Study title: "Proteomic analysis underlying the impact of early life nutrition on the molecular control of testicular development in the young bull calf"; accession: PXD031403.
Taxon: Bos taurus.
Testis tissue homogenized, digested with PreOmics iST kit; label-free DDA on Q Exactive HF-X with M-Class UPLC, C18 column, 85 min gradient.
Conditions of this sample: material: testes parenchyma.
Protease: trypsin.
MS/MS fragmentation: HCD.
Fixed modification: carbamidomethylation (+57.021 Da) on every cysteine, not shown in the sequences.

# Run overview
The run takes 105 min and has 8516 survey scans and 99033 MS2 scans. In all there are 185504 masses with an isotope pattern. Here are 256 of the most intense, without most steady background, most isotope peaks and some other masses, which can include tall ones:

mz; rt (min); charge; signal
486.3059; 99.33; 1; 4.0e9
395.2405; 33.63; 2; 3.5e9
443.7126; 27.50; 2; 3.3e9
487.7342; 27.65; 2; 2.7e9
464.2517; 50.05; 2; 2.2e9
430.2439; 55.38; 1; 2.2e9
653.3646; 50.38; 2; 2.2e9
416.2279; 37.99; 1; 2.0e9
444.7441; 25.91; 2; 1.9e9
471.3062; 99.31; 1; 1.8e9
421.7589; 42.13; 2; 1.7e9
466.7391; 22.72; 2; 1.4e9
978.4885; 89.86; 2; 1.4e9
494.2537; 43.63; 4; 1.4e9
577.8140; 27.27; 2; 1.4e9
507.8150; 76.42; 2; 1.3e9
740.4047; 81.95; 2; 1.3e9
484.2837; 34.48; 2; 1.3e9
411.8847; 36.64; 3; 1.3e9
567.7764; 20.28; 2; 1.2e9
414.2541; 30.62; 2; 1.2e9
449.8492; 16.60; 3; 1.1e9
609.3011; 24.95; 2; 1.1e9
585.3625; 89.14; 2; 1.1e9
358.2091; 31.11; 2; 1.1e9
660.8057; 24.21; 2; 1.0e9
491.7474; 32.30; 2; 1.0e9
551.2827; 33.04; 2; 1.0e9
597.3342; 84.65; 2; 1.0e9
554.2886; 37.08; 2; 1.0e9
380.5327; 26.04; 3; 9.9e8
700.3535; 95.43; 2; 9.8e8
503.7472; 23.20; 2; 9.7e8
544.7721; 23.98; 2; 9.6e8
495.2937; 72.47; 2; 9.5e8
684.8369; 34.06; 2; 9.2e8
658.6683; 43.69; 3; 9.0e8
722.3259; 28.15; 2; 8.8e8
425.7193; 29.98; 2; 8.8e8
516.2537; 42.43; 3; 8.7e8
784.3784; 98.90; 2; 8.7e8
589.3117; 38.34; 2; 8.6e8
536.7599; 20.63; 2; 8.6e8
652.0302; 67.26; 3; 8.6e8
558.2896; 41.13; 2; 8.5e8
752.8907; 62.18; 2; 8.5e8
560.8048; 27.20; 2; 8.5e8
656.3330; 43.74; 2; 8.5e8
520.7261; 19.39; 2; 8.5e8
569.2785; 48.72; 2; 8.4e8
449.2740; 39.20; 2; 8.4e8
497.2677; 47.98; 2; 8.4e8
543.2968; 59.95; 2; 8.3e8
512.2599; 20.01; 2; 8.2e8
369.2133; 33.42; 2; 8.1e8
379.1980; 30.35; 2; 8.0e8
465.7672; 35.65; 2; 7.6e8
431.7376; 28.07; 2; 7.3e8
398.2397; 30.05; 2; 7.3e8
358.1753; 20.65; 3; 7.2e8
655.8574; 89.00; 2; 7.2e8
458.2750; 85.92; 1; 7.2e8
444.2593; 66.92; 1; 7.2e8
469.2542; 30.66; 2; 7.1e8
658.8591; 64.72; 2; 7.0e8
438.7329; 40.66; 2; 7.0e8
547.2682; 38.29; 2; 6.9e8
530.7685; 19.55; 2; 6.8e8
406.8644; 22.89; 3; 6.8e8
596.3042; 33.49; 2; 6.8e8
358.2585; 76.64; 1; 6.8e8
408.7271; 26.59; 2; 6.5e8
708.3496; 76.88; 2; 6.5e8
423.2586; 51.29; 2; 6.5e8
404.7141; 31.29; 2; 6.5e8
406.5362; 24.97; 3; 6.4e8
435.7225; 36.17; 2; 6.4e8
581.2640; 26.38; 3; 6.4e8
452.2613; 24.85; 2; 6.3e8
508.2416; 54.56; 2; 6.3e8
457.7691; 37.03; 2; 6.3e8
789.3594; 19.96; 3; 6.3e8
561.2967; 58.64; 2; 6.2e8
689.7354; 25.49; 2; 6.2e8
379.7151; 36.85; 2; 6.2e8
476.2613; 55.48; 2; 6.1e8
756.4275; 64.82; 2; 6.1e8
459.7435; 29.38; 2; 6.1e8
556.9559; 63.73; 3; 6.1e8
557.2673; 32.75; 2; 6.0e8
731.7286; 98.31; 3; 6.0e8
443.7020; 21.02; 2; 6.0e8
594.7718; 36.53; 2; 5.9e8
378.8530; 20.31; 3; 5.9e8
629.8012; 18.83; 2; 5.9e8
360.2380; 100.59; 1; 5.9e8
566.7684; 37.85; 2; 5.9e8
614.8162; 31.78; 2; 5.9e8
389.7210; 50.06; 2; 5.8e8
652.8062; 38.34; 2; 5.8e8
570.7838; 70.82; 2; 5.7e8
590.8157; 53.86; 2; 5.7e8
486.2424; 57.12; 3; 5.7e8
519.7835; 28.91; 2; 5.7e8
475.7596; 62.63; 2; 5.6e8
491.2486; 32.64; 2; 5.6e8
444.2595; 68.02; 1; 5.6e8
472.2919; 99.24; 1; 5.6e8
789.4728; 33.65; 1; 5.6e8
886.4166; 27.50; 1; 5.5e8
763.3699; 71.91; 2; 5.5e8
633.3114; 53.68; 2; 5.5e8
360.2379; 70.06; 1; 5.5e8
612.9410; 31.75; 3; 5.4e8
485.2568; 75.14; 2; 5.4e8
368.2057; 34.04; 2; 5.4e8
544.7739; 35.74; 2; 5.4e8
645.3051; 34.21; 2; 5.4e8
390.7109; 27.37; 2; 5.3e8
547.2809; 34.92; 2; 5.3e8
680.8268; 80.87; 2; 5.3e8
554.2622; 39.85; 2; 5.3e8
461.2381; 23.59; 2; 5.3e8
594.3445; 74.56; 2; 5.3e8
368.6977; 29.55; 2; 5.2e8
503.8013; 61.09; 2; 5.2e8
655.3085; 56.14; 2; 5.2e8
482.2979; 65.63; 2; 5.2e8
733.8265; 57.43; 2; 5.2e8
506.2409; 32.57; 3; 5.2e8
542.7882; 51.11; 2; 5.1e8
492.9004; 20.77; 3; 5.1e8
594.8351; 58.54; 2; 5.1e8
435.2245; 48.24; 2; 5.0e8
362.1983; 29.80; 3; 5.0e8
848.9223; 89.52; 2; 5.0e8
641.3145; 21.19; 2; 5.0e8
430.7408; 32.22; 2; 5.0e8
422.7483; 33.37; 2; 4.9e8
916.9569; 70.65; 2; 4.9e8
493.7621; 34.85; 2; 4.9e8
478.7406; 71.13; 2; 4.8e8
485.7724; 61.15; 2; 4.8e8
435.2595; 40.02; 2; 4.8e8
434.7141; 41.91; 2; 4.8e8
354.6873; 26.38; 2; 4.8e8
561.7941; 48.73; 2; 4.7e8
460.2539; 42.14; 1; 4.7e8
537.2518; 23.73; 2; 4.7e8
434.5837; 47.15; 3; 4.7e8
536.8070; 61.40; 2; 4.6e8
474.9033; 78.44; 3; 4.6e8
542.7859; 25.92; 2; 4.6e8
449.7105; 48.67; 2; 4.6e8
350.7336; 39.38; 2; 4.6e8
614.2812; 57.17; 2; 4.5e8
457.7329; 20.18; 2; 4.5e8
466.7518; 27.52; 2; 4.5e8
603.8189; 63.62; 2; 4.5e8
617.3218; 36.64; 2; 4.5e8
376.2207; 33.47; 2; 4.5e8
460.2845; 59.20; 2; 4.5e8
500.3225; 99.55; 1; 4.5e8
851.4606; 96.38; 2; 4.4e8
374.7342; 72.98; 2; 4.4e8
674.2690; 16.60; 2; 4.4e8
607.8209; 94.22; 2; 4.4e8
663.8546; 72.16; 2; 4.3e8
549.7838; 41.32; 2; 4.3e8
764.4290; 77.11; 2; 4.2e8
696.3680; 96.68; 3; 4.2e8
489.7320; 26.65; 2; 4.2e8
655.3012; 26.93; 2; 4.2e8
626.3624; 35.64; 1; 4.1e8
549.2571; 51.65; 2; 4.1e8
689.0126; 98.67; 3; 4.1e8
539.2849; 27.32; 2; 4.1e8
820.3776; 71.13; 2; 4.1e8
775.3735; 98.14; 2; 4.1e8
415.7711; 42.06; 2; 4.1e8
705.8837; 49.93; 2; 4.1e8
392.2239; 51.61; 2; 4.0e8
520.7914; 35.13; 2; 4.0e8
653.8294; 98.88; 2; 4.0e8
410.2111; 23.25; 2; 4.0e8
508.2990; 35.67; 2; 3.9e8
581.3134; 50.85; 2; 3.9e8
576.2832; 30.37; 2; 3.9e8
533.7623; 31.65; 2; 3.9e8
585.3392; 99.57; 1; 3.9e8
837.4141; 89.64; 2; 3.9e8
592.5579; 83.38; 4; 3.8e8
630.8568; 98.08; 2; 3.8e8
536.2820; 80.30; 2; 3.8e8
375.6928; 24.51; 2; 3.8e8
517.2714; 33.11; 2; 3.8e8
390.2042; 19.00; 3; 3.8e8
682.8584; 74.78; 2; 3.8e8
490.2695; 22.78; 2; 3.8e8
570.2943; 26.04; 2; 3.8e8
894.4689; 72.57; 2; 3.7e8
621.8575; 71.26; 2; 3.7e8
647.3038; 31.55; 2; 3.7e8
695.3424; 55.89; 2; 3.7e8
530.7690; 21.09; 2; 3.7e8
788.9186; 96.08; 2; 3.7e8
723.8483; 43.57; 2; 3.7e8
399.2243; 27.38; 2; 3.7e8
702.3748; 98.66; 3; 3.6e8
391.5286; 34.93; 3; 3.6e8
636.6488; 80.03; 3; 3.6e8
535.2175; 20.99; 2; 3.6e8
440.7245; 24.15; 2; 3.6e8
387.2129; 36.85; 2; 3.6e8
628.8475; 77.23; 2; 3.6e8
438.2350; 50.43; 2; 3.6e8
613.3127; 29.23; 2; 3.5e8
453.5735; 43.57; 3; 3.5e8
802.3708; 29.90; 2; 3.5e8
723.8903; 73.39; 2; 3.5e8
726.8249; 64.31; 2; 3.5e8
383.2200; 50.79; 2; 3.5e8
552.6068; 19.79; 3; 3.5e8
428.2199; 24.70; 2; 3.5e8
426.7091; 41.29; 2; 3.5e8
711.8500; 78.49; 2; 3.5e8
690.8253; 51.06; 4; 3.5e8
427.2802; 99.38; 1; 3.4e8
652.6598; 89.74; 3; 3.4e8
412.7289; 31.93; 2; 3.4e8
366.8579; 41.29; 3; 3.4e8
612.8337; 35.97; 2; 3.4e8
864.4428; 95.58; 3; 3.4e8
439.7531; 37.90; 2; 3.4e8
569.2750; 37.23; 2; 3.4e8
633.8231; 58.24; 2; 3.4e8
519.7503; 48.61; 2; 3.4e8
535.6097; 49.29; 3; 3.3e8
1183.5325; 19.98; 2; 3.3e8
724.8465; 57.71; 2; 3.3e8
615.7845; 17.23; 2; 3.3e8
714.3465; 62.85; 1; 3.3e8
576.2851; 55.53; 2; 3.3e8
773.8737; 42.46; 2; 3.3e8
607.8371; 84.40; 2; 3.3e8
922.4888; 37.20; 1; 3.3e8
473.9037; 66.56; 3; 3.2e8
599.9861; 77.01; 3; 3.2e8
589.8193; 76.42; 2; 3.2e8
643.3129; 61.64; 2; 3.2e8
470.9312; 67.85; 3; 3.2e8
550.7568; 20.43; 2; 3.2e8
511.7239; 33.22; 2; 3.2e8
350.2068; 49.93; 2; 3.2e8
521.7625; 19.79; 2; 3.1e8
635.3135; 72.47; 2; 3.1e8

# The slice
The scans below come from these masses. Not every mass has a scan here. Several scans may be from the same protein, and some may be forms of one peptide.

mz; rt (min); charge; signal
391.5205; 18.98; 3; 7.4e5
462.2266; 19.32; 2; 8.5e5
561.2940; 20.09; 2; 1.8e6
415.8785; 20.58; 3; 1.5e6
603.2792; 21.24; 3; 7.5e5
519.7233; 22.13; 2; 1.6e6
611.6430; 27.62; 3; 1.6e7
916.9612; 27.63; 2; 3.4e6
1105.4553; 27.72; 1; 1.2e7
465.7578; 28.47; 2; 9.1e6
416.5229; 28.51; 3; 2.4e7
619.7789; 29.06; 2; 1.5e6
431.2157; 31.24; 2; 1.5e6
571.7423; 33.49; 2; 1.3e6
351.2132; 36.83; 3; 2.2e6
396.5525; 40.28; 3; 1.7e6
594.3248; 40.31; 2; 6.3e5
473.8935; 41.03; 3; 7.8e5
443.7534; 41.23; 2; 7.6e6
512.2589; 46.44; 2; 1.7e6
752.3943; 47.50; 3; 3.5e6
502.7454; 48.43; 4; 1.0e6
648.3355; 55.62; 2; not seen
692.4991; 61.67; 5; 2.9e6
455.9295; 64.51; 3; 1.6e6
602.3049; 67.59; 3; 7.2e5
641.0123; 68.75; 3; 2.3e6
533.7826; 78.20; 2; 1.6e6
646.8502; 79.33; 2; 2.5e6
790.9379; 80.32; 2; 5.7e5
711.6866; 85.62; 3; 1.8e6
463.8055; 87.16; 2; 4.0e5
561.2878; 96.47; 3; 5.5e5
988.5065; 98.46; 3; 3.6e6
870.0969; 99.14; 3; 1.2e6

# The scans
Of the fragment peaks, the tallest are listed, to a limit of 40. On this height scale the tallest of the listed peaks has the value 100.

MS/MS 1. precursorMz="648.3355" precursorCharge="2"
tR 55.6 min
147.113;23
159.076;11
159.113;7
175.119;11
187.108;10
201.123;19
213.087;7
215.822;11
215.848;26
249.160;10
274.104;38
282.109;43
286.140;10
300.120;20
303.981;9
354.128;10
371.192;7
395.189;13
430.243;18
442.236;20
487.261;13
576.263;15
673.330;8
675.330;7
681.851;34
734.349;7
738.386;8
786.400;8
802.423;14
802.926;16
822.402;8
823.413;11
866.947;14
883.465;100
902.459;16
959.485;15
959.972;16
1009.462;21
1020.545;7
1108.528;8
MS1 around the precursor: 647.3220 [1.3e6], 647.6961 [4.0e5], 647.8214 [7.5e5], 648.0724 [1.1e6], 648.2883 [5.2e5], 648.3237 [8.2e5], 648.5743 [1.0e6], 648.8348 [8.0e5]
Possible peptides: {"DPSLPGLEPSQR": "high"}
Source protein: Acyl-CoA dehydrogenase family member 10 (LOC511425, A0AAA9TJ26)
Ion assignments: y(8) 883.465, b(3)-H2O 282.109, b(3) 300.120, y(8)²⁺ 442.236, b(4)-H2O 395.189, y(4) 487.261, y(1) 175.119, y(7) 786.400, b(2) 213.087

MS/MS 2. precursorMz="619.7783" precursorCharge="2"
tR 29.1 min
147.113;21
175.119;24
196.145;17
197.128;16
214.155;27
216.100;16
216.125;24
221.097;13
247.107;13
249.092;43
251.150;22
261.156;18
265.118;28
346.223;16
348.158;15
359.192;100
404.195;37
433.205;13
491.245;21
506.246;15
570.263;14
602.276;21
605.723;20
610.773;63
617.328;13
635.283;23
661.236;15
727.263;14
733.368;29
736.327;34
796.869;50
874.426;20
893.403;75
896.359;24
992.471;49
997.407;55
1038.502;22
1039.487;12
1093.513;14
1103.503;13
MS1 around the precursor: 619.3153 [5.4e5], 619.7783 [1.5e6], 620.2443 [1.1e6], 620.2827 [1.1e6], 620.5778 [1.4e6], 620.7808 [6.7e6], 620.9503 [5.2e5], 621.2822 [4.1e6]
Possible peptides: {"QLTCTEEMAR": "high"}
Source protein: Na(+)/H(+) exchange regulatory cofactor NHE-RF (NHERF2, G3N1L5)
Ion assignments: precursor-H2O²⁺ 610.773, y(8) 997.407, y(6) 736.327, a(2) 214.155, y(7) 896.359, y(1) 175.119, y(5) 635.283, y(4) 506.246

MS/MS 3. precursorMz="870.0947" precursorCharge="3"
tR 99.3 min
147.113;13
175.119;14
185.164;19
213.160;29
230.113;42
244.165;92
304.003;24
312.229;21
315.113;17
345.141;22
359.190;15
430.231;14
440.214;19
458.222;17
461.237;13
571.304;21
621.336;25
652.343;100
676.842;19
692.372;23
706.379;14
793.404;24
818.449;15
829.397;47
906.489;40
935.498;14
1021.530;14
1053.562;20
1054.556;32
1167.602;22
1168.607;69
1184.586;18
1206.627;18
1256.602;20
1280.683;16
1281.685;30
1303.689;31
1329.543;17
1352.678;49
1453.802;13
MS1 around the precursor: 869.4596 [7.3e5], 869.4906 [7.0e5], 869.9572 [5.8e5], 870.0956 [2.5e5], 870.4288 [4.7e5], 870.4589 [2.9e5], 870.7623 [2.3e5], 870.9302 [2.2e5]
Possible peptides: {"GHGIYLGMPGCLPAYDTLAGEFIR": "fairly high"}
Source protein: Endoplasmic reticulum resident protein 29 (ERP29, P81623)
Ion assignments: y(12) 1352.678, b(8) 829.397, y(8) 906.489, y(5) 621.336, y(6) 692.372, b(12) 1256.602, y(12)²⁺ 676.842, y(10) 1184.586, internal-PGC 315.113, y(9) 1021.530, y(1) 175.119
Probably co-isolated: AGTDLLNFLSSFIDPK, 2+, precursor 869.46. Ions: y(1) 147.113, b(3) 230.113, y(2) 244.165, b(4) 345.141, y(3) 359.190, b(5) 458.222, b(6) 571.304, y(6) 706.379, y(7) 793.404, y(9) 1053.562, y(10) 1167.602, y(11) 1280.683

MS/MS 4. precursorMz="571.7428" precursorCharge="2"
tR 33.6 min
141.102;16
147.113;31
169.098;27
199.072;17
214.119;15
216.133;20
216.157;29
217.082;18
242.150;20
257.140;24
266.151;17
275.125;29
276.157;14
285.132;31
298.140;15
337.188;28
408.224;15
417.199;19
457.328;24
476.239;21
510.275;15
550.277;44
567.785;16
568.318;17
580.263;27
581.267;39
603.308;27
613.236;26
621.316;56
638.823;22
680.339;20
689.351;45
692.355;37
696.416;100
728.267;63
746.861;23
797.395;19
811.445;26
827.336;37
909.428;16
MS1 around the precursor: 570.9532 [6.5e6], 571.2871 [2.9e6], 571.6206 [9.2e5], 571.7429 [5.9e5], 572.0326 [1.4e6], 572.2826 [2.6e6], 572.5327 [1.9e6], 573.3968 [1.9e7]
Possible peptides: {"ESVVDYCN(deam)R": "fairly high"}
Source protein: Translocation protein SEC62 (SEC62, F1MUP3)
Ion assignments: y(5) 728.267, y(6) 827.336, y(4) 613.236, b(2) 217.082, b(2)-H2O 199.072, b(3)-H2O 298.140

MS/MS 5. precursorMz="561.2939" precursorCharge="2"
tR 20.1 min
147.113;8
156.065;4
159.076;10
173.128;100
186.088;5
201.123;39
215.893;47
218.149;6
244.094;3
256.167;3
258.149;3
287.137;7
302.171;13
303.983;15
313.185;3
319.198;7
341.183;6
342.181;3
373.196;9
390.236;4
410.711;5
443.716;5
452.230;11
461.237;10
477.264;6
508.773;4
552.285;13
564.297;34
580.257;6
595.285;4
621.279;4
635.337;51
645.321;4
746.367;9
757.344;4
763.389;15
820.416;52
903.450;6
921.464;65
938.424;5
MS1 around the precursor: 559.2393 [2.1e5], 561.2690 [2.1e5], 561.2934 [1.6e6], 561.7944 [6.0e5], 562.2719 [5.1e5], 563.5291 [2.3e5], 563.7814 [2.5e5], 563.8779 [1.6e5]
Possible peptides: {"SLTGQASSATAK": "high"}
Source protein: Acyl-CoA dehydrogenase family member 10 (LOC511425, A0AAA9TJ26)
Ion assignments: a(2) 173.128, y(10) 921.464, y(9) 820.416, y(7) 635.337, b(2) 201.123, y(6) 564.297, y(8) 763.389, precursor-H2O²⁺ 552.285, b(3) 302.171, y(10)-H2O²⁺ 452.230, y(10)²⁺ 461.237, internal-TG 159.076, y(8)-NH3 746.367, y(8)-H2O²⁺ 373.196, y(1) 147.113, internal-TGQ 287.137, y(3) 319.198, b(4)-H2O 341.183, y(10)-H2O 903.450, y(5) 477.264, y(2) 218.149, y(9)²⁺ 410.711, internal-GQ 186.088, y(11)-H2O²⁺ 508.773, y(4) 390.236, b(7) 645.321

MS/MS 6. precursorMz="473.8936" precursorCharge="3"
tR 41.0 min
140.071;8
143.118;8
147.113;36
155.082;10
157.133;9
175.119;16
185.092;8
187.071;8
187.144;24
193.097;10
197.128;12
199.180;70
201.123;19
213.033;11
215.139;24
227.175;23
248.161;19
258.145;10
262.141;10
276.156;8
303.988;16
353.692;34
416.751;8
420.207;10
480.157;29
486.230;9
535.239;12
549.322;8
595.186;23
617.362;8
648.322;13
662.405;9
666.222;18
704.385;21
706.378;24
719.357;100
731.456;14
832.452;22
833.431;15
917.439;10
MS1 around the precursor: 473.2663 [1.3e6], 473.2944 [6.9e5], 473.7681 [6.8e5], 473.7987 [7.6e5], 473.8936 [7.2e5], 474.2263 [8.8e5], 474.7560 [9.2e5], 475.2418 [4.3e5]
Possible peptides: {"GPQGYGFNLHSDK": "fairly high"}
Source protein: Na(+)/H(+) exchange regulatory cofactor NHE-RF (NHERF2, G3N1L5)
Ion assignments: y(1) 147.113, y(2) 262.141, y(8) 917.439, b(2) 155.082, y(4) 486.230
Probably co-isolated: IIALDGDTK, 2+, precursor 473.27. Ions: b(2) 227.175, y(2) 248.161, y(4) 420.207, y(5) 535.239, y(6) 648.322, y(7) 719.357

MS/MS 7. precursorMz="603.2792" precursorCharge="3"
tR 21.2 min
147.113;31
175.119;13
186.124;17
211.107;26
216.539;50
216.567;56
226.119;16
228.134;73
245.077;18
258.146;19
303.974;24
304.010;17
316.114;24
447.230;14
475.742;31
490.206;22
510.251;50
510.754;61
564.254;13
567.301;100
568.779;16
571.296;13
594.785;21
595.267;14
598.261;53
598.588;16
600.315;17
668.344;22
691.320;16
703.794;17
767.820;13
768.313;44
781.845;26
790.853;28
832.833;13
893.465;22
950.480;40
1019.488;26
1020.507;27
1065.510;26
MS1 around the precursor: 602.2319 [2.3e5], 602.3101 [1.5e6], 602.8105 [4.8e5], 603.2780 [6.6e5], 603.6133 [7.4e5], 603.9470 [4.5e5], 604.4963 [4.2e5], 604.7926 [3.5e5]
Possible peptides: {"VQAEDEADGPQTPHASR": "high"}
Source protein: CAP-Gly domain containing linker protein 1 (CLIP1, A0A3Q1LQZ3)
Ion assignments: y(5) 567.301, b(2) 228.134, y(9) 950.480, y(9)²⁺ 475.742, y(15)²⁺ 790.853, y(15)-H2O²⁺ 781.845, y(10) 1065.510, b(2)-NH3 211.107, internal-AED 316.114, y(8) 893.465, y(6) 668.344, y(11)²⁺ 568.779, y(8)²⁺ 447.230, y(1) 175.119

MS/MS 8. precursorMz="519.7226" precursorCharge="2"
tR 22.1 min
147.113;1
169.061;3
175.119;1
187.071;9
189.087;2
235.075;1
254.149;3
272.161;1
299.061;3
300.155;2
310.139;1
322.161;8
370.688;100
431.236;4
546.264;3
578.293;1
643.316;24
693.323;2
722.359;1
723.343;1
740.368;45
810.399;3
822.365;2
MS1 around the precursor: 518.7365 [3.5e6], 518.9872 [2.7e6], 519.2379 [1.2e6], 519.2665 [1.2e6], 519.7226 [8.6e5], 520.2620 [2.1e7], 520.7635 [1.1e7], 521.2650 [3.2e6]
Possible peptides: {"DTEDGSTWK": "fairly high"}
Source protein: Na(+)/H(+) exchange regulatory cofactor NHE-RF (NHERF2, G3N1L5)
Ion assignments: y(7) 822.365, y(6) 693.323, a(2) 189.087, y(1) 147.113, y(5) 578.293
Probably co-isolated: EGIPPDQQR, 2+, precursor 520.26. Ions: y(1) 175.119, b(2) 187.071, b(3) 300.155, y(3) 431.236, y(4) 546.264, y(5) 643.316, y(6) 740.368

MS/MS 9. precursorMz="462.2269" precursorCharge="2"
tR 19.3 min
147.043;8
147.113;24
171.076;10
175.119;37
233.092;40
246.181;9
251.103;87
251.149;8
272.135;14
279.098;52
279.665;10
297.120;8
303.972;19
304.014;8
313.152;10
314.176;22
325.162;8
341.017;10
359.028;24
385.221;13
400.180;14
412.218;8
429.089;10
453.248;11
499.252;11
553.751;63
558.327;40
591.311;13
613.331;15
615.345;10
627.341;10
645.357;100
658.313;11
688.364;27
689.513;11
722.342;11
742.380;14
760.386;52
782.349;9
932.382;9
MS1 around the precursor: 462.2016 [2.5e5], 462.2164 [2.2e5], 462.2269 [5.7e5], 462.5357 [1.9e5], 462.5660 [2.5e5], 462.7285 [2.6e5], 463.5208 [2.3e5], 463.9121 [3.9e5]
Possible peptides: {"YDSPSQVK": "high"}
Source protein: Methyl-CpG binding domain protein 3 (MBD3, A0AAA9T4U1)
Ion assignments: y(6) 645.357, a(2) 251.103, y(7) 760.386, b(2) 279.098, y(5) 558.327, y(1) 147.113, y(6)-H2O²⁺ 314.176, internal-SPSQ 400.180, y(7)-H2O 742.380, y(5)²⁺ 279.665, y(6)-H2O 627.341, internal-PSQ 313.152, y(2) 246.181, internal-PSQV 412.218

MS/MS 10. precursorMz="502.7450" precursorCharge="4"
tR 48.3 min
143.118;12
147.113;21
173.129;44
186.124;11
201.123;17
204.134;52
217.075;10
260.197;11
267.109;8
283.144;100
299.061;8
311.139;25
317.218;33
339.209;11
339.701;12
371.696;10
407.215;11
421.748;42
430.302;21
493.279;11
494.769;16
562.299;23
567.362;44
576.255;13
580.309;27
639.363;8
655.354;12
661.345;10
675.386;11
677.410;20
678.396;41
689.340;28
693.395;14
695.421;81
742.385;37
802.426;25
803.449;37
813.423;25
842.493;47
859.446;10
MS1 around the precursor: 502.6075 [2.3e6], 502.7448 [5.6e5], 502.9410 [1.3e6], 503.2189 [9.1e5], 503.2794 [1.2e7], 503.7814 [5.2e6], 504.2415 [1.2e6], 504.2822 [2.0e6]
Possible peptides: {"GIPSVEDAENWHGKPM(ox)PK": "low"}
Source protein: Transketolase-like protein 1 (TKTL1, Q2NL26), if the peptide is right
Ion assignments: y(1) 147.113, a(2) 143.118
Probably co-isolated: YFQHLLGK, 2+, precursor 503.28. Ions: y(2) 204.134, b(2) 311.139, y(3) 317.218, y(4) 430.302, y(5) 567.362, b(4) 576.255, b(5) 689.340, y(6) 695.421, b(6) 802.426, y(7) 842.493, b(7) 859.446

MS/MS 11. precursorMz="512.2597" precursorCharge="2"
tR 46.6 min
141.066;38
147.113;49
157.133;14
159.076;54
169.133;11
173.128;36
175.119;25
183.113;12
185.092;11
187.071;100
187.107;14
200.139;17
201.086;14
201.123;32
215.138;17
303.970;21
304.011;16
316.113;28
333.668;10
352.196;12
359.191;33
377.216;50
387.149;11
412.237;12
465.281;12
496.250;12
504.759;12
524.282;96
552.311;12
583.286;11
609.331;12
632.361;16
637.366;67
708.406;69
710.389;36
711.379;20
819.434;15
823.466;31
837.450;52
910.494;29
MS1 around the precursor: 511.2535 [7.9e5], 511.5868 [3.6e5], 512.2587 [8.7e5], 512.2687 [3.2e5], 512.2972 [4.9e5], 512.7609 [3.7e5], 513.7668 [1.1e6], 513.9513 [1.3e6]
Possible peptides: {"GEEALFTTR": "high"}
Source protein: Translocation protein SEC62 (SEC62, F1MUP3)
Ion assignments: b(2) 187.071, y(4) 524.282, y(6) 708.406, y(5) 637.366, a(2) 159.076, y(7) 837.450, y(3) 377.216, b(3) 316.113, y(1) 175.119, y(7)-H2O 819.434, internal-EA 201.086, b(4) 387.149

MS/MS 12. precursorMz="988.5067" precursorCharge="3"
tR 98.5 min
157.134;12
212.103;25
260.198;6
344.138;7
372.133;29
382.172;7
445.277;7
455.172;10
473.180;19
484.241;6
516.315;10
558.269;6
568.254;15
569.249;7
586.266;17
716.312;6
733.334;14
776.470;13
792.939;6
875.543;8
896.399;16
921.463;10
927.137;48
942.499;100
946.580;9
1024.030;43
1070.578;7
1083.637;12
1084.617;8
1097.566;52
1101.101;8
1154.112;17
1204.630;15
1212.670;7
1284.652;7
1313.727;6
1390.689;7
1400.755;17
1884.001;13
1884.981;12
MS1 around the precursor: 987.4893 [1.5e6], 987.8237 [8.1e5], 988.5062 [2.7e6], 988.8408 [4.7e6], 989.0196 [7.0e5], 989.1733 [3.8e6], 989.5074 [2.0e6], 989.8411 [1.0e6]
Possible peptides: {"AIPNCTIFYPSDAISTEHAVFLAANIK": "high"}
Source protein: Transketolase-like protein 1 (TKTL1, Q2NL26)
Ion assignments: y(18)²⁺ 942.499, y(20)²⁺ 1097.566, y(25)³⁺ 927.137, y(19)²⁺ 1024.030, internal-PNC 372.133, internal-PN 212.103, internal-PNCT 473.180, y(13) 1400.755, internal-PNCTI 586.266, y(21)²⁺ 1154.112, y(22)²⁺ 1204.630, internal-PNCTIF 733.334, y(7) 776.470, y(18) 1884.001, y(10) 1083.637, a(2) 157.134, y(5) 516.315, y(9) 946.580, y(8) 875.543, y(23)²⁺ 1284.652, y(11) 1212.670, y(4) 445.277, y(15)²⁺ 792.939, internal-PSDAI 484.241, y(2) 260.198, y(12) 1313.727

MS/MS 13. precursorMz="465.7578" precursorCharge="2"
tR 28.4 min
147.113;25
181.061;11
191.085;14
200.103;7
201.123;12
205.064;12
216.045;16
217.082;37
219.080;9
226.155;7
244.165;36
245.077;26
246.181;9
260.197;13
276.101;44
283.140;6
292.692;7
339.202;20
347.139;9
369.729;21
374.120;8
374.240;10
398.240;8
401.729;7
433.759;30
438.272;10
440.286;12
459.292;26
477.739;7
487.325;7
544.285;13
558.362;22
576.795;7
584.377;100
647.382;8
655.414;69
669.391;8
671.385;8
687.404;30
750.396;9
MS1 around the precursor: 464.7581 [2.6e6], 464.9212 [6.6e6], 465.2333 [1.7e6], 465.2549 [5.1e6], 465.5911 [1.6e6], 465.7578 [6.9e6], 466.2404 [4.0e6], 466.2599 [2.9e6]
Possible peptides: {"AGM(ox)APLQVK": "high"}
Source protein: Filamin A (FLNA, F1N169)
Ion assignments: y(5) 584.377, y(6) 655.414, b(3) 276.101, y(4)²⁺ 244.165, precursor-CH4SO²⁺ 433.759, y(1) 147.113, y(7)-CH4SO²⁺ 369.729, internal-PLQ 339.202, internal-M(ox)A-CO 191.085, internal-GM(ox) 205.064, internal-PLQV 438.272, y(3) 374.240, y(2) 246.181, b(4) 347.139, internal-M(ox)A 219.080, y(4) 487.325, y(5)²⁺ 292.692, y(7)²⁺ 401.729, b(4)-CH4SO 283.140
Probably co-isolated: DEEVAQLK, 2+, precursor 466.24. Ions: b(2) 245.077, y(2) 260.197, b(3) 374.120, y(4) 459.292, y(5) 558.362, y(6) 687.404

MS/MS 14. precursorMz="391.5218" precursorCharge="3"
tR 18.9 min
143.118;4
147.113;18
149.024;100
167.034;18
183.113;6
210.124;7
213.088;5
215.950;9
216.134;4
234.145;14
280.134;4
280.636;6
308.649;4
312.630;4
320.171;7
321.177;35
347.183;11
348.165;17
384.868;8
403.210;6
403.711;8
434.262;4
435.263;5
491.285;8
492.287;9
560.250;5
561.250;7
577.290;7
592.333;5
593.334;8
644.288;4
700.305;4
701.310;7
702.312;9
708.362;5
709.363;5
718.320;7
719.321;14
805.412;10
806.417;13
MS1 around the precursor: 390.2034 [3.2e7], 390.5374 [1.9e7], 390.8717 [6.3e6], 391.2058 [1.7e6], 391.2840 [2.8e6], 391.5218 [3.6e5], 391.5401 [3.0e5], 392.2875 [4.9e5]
Possible peptides: {"HYGEHMVTAK": "low"}
Source protein: MYB binding protein 1a (MYBBP1A, E1BKX3), if the peptide is right
Ion assignments: y(1) 147.113, b(5)²⁺ 312.630
Probably co-isolated: QVHPDTGISSK, 3+, precursor 390.20. Ions: y(2) 234.145, y(3) 321.177, y(4) 434.262, y(5) 491.285, y(6) 592.333

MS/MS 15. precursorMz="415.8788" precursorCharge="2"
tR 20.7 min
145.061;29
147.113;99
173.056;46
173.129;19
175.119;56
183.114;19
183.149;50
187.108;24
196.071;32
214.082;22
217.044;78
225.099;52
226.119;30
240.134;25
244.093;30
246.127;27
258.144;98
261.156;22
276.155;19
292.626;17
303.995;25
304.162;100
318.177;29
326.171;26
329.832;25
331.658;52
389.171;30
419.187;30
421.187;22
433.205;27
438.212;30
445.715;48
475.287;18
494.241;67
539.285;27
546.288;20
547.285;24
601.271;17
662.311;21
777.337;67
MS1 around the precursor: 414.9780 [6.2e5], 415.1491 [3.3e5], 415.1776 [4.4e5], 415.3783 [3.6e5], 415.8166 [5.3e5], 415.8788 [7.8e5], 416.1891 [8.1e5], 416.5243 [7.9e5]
Possible peptides: unassigned

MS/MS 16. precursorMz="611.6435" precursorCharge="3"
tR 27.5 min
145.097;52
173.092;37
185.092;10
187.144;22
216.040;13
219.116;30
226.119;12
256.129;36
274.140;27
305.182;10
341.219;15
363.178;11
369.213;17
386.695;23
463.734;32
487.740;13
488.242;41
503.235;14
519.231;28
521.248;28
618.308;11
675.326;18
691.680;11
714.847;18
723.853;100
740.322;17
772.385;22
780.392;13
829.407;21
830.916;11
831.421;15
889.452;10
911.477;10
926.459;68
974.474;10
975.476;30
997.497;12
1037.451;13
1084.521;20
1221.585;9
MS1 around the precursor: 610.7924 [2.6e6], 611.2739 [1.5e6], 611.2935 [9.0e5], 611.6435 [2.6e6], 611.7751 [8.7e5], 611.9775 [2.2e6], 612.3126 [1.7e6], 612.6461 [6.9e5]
Possible peptides: {"TATIPQHSAPGPGPTDASK": "high"}
Source protein: Filamin A (FLNA, F1N169)
Ion assignments: y(15)²⁺ 723.853, y(10) 926.459, a(2) 145.097, b(2) 173.092, b(3)-H2O 256.129, y(10)²⁺ 463.734, y(5) 521.248, b(3) 274.140, y(8)²⁺ 386.695, y(8) 772.385, y(9) 829.407, y(12) 1084.521, y(15)-H2O²⁺ 714.847, y(7) 675.326, b(4)-H2O 369.213, y(17)²⁺ 13C 831.421, y(16)²⁺ 780.392, internal-PQ 226.119, y(11) 997.497, y(17)²⁺ 830.916, y(6) 618.308, internal-PQH 363.178, y(3) 305.182, b(9)-H2O 889.452, y(13) 1221.585

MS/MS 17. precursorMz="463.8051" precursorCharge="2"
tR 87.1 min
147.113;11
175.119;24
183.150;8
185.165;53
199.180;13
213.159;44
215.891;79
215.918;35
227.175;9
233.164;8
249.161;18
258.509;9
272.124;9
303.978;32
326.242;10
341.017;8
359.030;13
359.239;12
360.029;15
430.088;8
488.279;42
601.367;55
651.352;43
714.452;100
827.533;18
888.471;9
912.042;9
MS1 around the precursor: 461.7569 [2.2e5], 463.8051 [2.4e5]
Possible peptides: {"VLLLEALR": "high"}
Source protein: GH3 domain containing (GHDC, F1MRP0)
Ion assignments: y(6) 714.452, y(5) 601.367, a(2) 185.165, b(2) 213.159, y(4) 488.279, y(1) 175.119, y(7) 827.533, internal-LL-CO 199.180, y(3) 359.239, b(3) 326.242, internal-LL 227.175

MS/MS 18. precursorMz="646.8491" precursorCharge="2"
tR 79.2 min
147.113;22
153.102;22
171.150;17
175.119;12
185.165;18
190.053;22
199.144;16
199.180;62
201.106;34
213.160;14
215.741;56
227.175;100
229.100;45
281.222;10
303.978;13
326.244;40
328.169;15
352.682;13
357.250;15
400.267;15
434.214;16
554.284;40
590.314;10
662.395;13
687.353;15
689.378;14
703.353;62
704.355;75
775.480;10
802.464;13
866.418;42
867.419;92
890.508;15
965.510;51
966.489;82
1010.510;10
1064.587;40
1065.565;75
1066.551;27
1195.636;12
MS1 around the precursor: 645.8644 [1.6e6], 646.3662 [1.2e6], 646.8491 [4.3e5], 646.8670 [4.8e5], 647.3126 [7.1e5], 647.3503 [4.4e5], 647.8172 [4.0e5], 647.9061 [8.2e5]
Possible peptides: {"PMVYLVNLSEK": "fairly high"}
Source protein: Obg-like ATPase 1 (OLA1, Q2HJ33)
Ion assignments: b(2) 229.100, y(9) 1064.587, a(2) 201.106, y(1) 147.113, b(3) 328.169, y(6) 689.378, y(7) 802.464, y(10) 1195.636, y(5) 590.314

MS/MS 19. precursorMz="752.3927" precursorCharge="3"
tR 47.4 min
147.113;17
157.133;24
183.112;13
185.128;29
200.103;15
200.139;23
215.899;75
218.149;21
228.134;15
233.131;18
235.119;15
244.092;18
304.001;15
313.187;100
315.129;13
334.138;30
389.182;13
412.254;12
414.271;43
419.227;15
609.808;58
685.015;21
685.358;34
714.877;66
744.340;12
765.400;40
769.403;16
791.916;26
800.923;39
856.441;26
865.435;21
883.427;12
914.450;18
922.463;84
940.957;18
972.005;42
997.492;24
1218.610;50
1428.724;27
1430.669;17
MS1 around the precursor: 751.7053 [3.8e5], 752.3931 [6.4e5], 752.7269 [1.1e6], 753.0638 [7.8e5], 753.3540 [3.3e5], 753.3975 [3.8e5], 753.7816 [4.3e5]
Possible peptides: {"LAQVNEATPLPHQSPEEPVAK": "high"}
Source protein: MYB binding protein 1a (MYBBP1A, E1BKX3)
Ion assignments: b(3) 313.187, y(17)²⁺ 922.463, y(13)²⁺ 714.877, y(11)²⁺ 609.808, y(11) 1218.610, y(4) 414.271, y(18)²⁺ 972.005, y(14)²⁺ 765.400, y(15)²⁺ 800.923, b(2) 185.128, y(8) 856.441, y(15)-H2O²⁺ 791.916, a(2) 157.133, y(2)-H2O 200.139, y(2) 218.149, y(16)²⁺ 865.435, internal-NE 244.092, y(1) 147.113, y(7) 769.403, internal-QV 228.134, internal-PH 235.119, internal-AQ 200.103, internal-NEA 315.129, b(4) 412.254

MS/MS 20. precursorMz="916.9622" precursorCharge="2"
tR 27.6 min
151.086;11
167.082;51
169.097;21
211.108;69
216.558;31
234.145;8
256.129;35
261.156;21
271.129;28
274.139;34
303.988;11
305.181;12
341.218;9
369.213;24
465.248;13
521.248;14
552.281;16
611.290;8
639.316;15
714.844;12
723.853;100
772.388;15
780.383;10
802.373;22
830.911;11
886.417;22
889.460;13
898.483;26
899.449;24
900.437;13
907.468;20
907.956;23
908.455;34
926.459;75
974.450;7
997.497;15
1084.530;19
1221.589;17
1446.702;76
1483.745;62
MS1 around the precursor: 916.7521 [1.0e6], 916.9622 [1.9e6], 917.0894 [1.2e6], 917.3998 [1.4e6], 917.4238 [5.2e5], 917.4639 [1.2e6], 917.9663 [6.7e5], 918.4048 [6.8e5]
Same neutral mass as scan 16, at another charge and at about the same time. Shared peaks include that scan's y(8), y(10), y(11), y(12), y(13), y(15)²⁺, y(16)²⁺ and y(17)²⁺.
Possible peptides: {"TATIPQHSAPGPGPTDASK": "high"}
Source protein: Filamin A (FLNA, F1N169)
Ion assignments: y(15)²⁺ 723.853, y(15) 1446.702, y(10) 926.459, b(3)-H2O 256.129, b(3) 274.139, precursor-NH3²⁺ 908.455, b(4)-H2O 369.213, precursor-H2O²⁺ 907.956, internal-AP 169.097, b(9) 907.468, y(12) 1084.530, y(13) 1221.589, y(11) 997.497, y(8) 772.388, y(5) 521.248, b(9)-H2O 889.460, y(3) 305.181, y(15)-H2O²⁺ 714.844, y(17)²⁺ 830.911, y(16)²⁺ 780.383, y(13)²⁺ 611.290, y(2) 234.145

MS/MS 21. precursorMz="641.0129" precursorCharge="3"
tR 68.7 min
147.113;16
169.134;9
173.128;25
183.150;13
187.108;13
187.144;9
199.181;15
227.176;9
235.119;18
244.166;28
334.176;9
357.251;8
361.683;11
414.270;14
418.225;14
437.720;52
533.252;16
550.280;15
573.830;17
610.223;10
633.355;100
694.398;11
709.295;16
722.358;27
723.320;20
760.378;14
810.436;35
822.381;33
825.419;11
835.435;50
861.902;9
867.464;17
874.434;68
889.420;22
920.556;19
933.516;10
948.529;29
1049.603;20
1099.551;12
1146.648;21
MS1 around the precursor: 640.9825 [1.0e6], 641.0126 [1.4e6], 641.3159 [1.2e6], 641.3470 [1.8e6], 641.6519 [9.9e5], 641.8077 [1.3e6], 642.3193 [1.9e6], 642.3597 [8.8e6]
Possible peptides: {"HQQQSILLVPM(ox)DTPGIK": "fairly high"}
Source protein: Acyl-CoA dehydrogenase family member 10 (LOC511425, A0AAA9TJ26)
Ion assignments: y(8) 874.434, y(8)²⁺ 437.720, b(7) 835.435, y(8)-CH4SO 810.436, b(8) 948.529, b(6) 722.358, y(1) 147.113, b(7)²⁺ 418.225, y(4) 414.270, b(6)²⁺ 361.683

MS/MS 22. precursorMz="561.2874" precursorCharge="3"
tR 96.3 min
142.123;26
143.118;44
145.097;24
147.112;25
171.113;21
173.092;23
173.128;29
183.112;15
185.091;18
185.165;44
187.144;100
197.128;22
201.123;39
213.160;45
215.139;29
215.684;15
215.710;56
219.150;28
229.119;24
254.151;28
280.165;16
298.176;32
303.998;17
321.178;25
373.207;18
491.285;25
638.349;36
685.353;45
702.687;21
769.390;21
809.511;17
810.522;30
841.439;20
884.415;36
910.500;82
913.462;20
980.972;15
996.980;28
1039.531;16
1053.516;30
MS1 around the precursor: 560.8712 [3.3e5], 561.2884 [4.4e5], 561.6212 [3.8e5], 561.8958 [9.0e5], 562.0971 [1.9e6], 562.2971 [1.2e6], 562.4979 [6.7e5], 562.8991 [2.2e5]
Possible peptides: {"SGKPSDLLDMFGISSK": "fairly high"}
Source protein: Transketolase-like protein 1 (TKTL1, Q2NL26)
Ion assignments: b(7) 685.353, y(8) 884.415, y(6) 638.349, y(1) 147.112, y(3) 321.178, y(5) 491.285, y(7) 769.390, b(9) 913.462

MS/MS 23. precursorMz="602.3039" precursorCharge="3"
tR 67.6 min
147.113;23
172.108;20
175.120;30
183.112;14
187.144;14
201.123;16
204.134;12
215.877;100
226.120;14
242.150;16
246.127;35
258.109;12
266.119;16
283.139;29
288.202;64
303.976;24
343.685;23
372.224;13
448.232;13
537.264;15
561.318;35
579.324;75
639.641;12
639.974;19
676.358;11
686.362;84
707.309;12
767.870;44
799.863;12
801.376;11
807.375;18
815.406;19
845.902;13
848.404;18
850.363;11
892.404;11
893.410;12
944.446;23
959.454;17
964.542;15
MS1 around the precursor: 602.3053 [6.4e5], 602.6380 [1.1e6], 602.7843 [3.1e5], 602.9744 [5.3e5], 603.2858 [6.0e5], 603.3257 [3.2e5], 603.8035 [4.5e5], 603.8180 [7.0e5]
Possible peptides: {"HQVTLPGQEEPWDIR": "high"}
Source protein: Ubiquitin-related modifier 1 (URM1, Q148F0)
Ion assignments: y(5) 686.362, b(5) 579.324, y(2) 288.202, b(5)-H2O 561.318, y(1) 175.120, internal-PGQ 283.139, y(5)²⁺ 343.685, y(7) 944.446, y(6) 815.406, b(14)-NH3²⁺ 807.375, internal-VT 201.123, internal-VT-H2O 183.112, b(4)-H2O 448.232, internal-QE 258.109

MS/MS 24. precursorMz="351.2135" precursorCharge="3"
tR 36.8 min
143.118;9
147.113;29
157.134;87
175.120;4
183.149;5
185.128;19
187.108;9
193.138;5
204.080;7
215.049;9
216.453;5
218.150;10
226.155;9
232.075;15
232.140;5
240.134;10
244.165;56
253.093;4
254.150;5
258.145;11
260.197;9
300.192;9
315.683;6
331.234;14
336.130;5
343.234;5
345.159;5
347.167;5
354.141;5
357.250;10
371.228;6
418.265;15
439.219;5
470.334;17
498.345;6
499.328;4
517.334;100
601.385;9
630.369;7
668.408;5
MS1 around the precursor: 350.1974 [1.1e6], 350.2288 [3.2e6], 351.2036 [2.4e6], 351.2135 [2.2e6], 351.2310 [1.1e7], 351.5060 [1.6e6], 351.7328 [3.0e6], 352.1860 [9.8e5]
Possible peptides: {"AAAGLGIHTIK": "fairly high"}
Source protein: Acyl-CoA dehydrogenase family member 10 (LOC511425, A0AAA9TJ26)
Ion assignments: y(1) 147.113, y(2) 260.197, y(3)-H2O 343.234, y(6) 668.408

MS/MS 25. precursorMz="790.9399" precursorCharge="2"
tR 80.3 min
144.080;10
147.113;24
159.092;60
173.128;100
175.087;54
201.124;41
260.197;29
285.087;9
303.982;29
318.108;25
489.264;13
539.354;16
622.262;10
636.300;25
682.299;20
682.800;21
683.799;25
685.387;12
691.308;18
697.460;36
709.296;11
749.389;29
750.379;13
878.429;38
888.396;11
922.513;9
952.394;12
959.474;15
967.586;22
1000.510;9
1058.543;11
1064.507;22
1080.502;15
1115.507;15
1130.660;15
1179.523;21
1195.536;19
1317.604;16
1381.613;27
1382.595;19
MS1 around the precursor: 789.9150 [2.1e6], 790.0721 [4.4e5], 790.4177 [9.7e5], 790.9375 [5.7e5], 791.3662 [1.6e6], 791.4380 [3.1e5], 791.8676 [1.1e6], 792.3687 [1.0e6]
Possible peptides: {"LSSYYGNVPLIQVK": "fairly high"}
Source protein: Putative pre-mRNA-splicing factor ATP-dependent RNA helicase DHX32 (DHX32, A7MBI4)
Ion assignments: a(2) 173.128, b(2) 201.124, y(6) 697.460, y(1) 147.113, y(9) 967.586, y(10) 1130.660

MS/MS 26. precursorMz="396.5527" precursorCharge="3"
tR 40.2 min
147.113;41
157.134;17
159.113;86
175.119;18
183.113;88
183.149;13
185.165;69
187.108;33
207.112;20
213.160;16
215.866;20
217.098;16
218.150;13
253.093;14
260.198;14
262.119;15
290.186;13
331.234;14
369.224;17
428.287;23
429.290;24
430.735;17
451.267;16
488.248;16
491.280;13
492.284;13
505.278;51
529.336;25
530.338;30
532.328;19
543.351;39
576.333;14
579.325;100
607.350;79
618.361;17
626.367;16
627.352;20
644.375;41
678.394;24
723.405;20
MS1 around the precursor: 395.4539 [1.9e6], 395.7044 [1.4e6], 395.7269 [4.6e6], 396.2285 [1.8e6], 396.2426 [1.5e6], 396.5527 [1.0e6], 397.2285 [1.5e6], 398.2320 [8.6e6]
Possible peptides: {"VIDHFTSQLK": "high"}
Source protein: CAP-Gly domain containing linker protein 1 (CLIP1, A0A3Q1LQZ3)
Ion assignments: a(2) 185.165, y(1) 147.113, y(6) 723.405, y(7)²⁺ 430.735, y(8)²⁺ 488.248, b(2) 213.160, y(5) 576.333, y(2) 260.198

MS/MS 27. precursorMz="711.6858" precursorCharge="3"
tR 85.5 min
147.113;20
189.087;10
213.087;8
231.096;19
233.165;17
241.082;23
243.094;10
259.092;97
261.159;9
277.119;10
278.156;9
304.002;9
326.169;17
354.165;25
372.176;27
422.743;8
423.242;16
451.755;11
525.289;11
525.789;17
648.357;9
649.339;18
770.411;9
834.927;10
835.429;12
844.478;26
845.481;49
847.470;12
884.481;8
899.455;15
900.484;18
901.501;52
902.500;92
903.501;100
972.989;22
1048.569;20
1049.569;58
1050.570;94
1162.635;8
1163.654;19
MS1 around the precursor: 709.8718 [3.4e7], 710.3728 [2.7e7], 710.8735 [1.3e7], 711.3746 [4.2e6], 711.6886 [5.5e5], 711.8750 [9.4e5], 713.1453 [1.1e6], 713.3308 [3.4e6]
Possible peptides: {"STFEEEGREIADITHALSK": "fairly high"}
Source protein: Rab3 GTPase-activating protein catalytic subunit (RAB3GAP1, A0A3Q1MFP2)
Ion assignments: y(17)²⁺ 972.989, y(1) 147.113, y(16)²⁺ 899.455, y(15)²⁺ 13C 835.429, y(15)²⁺ 834.927, b(2) 189.087, y(14)²⁺ 770.411, y(8) 884.481

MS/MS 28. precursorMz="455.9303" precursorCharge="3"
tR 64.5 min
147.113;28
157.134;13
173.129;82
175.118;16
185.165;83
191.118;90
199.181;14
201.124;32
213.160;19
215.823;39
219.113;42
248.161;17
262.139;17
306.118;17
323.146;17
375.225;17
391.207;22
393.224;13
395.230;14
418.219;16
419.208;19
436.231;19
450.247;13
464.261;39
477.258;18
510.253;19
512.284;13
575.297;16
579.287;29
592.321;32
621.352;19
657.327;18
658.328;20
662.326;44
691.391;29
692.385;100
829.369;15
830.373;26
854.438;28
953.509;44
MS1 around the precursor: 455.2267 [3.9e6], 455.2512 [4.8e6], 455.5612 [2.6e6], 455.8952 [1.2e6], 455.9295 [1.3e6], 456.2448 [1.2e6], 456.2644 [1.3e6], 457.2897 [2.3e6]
Possible peptides: {"LVSIVDNLHVEK": "high"}
Source protein: MYB binding protein 1a (MYBBP1A, E1BKX3)
Ion assignments: a(2) 185.165, y(8) 953.509, internal-NLHV 464.261, y(1) 147.113, y(7) 854.438, y(7)-NH3²⁺ 419.208, b(2) 213.160, y(8)²⁺ 477.258, y(3) 375.225, y(4) 512.284
Probably co-isolated: QHGIVGDFDFTK, 3+, precursor 455.23. Ions: y(2) 248.161, b(3) 323.146, y(3) 395.230, b(4) 436.231, b(6) 592.321, y(5) 657.327

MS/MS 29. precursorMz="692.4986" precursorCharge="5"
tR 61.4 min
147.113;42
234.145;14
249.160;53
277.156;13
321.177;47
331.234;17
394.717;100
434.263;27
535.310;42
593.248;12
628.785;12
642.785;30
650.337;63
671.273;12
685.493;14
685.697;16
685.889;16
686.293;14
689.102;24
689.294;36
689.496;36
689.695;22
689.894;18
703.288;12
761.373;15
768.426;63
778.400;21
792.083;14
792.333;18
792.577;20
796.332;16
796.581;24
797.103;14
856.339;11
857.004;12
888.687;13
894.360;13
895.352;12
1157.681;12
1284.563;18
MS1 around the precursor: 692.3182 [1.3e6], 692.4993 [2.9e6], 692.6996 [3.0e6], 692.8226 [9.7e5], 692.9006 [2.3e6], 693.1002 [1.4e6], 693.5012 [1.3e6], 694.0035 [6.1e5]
Possible peptides: unknown

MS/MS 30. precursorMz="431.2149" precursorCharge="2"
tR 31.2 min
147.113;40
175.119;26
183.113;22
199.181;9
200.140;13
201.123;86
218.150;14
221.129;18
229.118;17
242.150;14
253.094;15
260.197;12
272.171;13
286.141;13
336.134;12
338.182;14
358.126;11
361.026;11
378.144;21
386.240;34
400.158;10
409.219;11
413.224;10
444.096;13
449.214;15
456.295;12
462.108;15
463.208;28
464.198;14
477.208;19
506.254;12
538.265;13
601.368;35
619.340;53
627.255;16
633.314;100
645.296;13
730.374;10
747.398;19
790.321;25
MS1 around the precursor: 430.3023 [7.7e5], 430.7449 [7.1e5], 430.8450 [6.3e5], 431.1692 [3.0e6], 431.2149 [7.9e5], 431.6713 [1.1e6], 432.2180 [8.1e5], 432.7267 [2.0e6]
Possible peptides: {"DLGIQCR": "fairly high"}
Source protein: Elongator complex protein 3 (ELP3, Q2KJ61)
Ion assignments: y(5) 633.314, a(2) 201.123, y(3) 463.208, y(1) 175.119, b(2) 229.118, b(3) 286.141

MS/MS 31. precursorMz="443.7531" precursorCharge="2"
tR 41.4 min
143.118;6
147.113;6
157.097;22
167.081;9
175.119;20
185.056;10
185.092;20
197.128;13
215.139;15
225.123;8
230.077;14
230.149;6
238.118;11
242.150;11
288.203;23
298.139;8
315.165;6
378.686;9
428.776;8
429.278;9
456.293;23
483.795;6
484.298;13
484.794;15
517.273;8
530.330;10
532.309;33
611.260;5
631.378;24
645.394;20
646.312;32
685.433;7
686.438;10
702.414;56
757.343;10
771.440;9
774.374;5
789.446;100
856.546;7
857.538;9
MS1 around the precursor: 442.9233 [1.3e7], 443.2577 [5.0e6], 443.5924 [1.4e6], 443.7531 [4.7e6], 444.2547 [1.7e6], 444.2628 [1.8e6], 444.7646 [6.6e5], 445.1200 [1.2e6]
Possible peptides: {"PSATLELR": "fairly high"}
Source protein: Alpha-1B-glycoprotein (A1BG, Q2KJF1)
Ion assignments: y(7) 789.446, y(6) 702.414, y(5) 631.378, y(2) 288.203, a(2) 157.097, y(1) 175.119, b(2) 185.092, internal-TL 215.139, internal-TL-H2O 197.128, b(3)-H2O 238.118, y(4) 530.330, y(7)-H2O 771.440, b(2)-H2O 167.081

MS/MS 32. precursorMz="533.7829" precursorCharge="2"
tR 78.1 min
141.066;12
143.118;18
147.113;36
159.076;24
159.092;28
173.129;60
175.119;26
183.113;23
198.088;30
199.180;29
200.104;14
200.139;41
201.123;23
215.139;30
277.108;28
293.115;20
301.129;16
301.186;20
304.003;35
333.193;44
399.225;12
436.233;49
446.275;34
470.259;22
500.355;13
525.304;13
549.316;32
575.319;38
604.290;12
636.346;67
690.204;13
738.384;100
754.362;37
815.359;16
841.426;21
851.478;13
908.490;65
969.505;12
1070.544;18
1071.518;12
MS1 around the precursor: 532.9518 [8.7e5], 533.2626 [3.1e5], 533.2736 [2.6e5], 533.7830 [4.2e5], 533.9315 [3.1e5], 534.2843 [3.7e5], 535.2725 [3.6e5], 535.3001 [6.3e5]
Possible peptides: {"GTGLYELWK": "high"}
Source protein: Elongator complex protein 3 (ELP3, Q2KJ61)
Ion assignments: y(5) 738.384, y(7) 908.490, y(2) 333.193, y(4) 575.319, y(1) 147.113, y(3) 446.275, b(3)-H2O 198.088, imm. W 159.092, b(2) 159.076, b(2)-H2O 141.066

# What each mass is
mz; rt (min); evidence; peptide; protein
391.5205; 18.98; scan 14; HYGEHMVTAK (uncertain); MYBBP1A, if the peptide is right
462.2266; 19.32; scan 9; YDSPSQVK; MBD3
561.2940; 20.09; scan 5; SLTGQASSATAK; Acyl-CoA dehydrogenase family member 10 (A0AAA9TJ26)
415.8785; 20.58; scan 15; no label; -
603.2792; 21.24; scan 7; VQAEDEADGPQTPHASR; CLIP1
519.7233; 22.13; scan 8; DTEDGSTWK; NHERF2
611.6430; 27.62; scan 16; TATIPQHSAPGPGPTDASK; FLNA
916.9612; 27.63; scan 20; TATIPQHSAPGPGPTDASK; FLNA
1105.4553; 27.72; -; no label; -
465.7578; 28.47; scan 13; AGM(ox)APLQVK; FLNA
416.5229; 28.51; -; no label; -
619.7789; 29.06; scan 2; QLTCTEEMAR; NHERF2
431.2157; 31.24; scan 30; DLGIQCR; ELP3
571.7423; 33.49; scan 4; ESVVDYCN(deam)R; SEC62
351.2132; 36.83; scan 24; AAAGLGIHTIK; Acyl-CoA dehydrogenase family member 10 (A0AAA9TJ26)
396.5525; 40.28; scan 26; VIDHFTSQLK; CLIP1
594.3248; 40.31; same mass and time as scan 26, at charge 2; VIDHFTSQLK; CLIP1
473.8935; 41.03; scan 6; GPQGYGFNLHSDK; NHERF2
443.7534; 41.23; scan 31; PSATLELR; A1BG
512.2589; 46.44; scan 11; GEEALFTTR; SEC62
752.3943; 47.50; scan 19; LAQVNEATPLPHQSPEEPVAK; MYBBP1A
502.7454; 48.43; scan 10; GIPSVEDAENWHGKPM(ox)PK (uncertain); TKTL1, if the peptide is right
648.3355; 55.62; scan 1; DPSLPGLEPSQR; Acyl-CoA dehydrogenase family member 10 (A0AAA9TJ26)
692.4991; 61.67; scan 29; no label; -
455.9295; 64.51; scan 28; LVSIVDNLHVEK; MYBBP1A
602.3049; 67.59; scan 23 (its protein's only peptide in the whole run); HQVTLPGQEEPWDIR; URM1 (rests on one peptide)
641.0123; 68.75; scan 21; HQQQSILLVPM(ox)DTPGIK; Acyl-CoA dehydrogenase family member 10 (A0AAA9TJ26)
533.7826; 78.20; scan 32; GTGLYELWK; ELP3
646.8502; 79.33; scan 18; PMVYLVNLSEK; OLA1
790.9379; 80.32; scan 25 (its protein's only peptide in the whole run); LSSYYGNVPLIQVK; DHX32 (rests on one peptide)
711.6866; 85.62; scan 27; STFEEEGREIADITHALSK; RAB3GAP1
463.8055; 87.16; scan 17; VLLLEALR; GHDC
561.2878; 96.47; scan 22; SGKPSDLLDMFGISSK; TKTL1
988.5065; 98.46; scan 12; AIPNCTIFYPSDAISTEHAVFLAANIK; TKTL1
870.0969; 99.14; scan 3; GHGIYLGMPGCLPAYDTLAGEFIR; ERP29

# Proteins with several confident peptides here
- Scans 1, 5, 21 and 24: 4 peptides of Acyl-CoA dehydrogenase family member 10 (LOC511425, A0AAA9TJ26). These scans cover residues 286-296, 439-450, 635-646 and 913-929 of its 1121 residues.
- Scans 2, 6 and 8: 3 peptides of Na(+)/H(+) exchange regulatory cofactor NHE-RF (NHERF2, G3N1L5). These scans cover residues 100-109, 157-169 and 283-291 of its 337 residues.
- Scans 4 and 11: 2 peptides of Translocation protein SEC62 (SEC62, F1MUP3). These scans cover residues 67-84 of its 399 residues.
- Scans 7 and 26: 2 peptides of CAP-Gly domain containing linker protein 1 (CLIP1, A0A3Q1LQZ3). These scans cover residues 128-144 and 712-721 of its 2180 residues.
- Scans 12 and 22: 2 peptides of Transketolase-like protein 1 (TKTL1, Q2NL26). These scans cover residues 413-439 and 569-584 of its 596 residues. Scan 10 may belong here too.
- Scans 13, 16 and 20: 2 peptides of Filamin A (FLNA, F1N169). These scans cover residues 1478-1486 and 2541-2559 of its 2647 residues.
- Scans 19 and 28: 2 peptides of MYB binding protein 1a (MYBBP1A, E1BKX3). These scans cover residues 460-471 and 1281-1301 of its 1353 residues. Scan 14 may belong here too.
- Scans 30 and 32: 2 peptides of Elongator complex protein 3 (ELP3, Q2KJ61). These scans cover residues 325-333 and 393-399 of its 547 residues.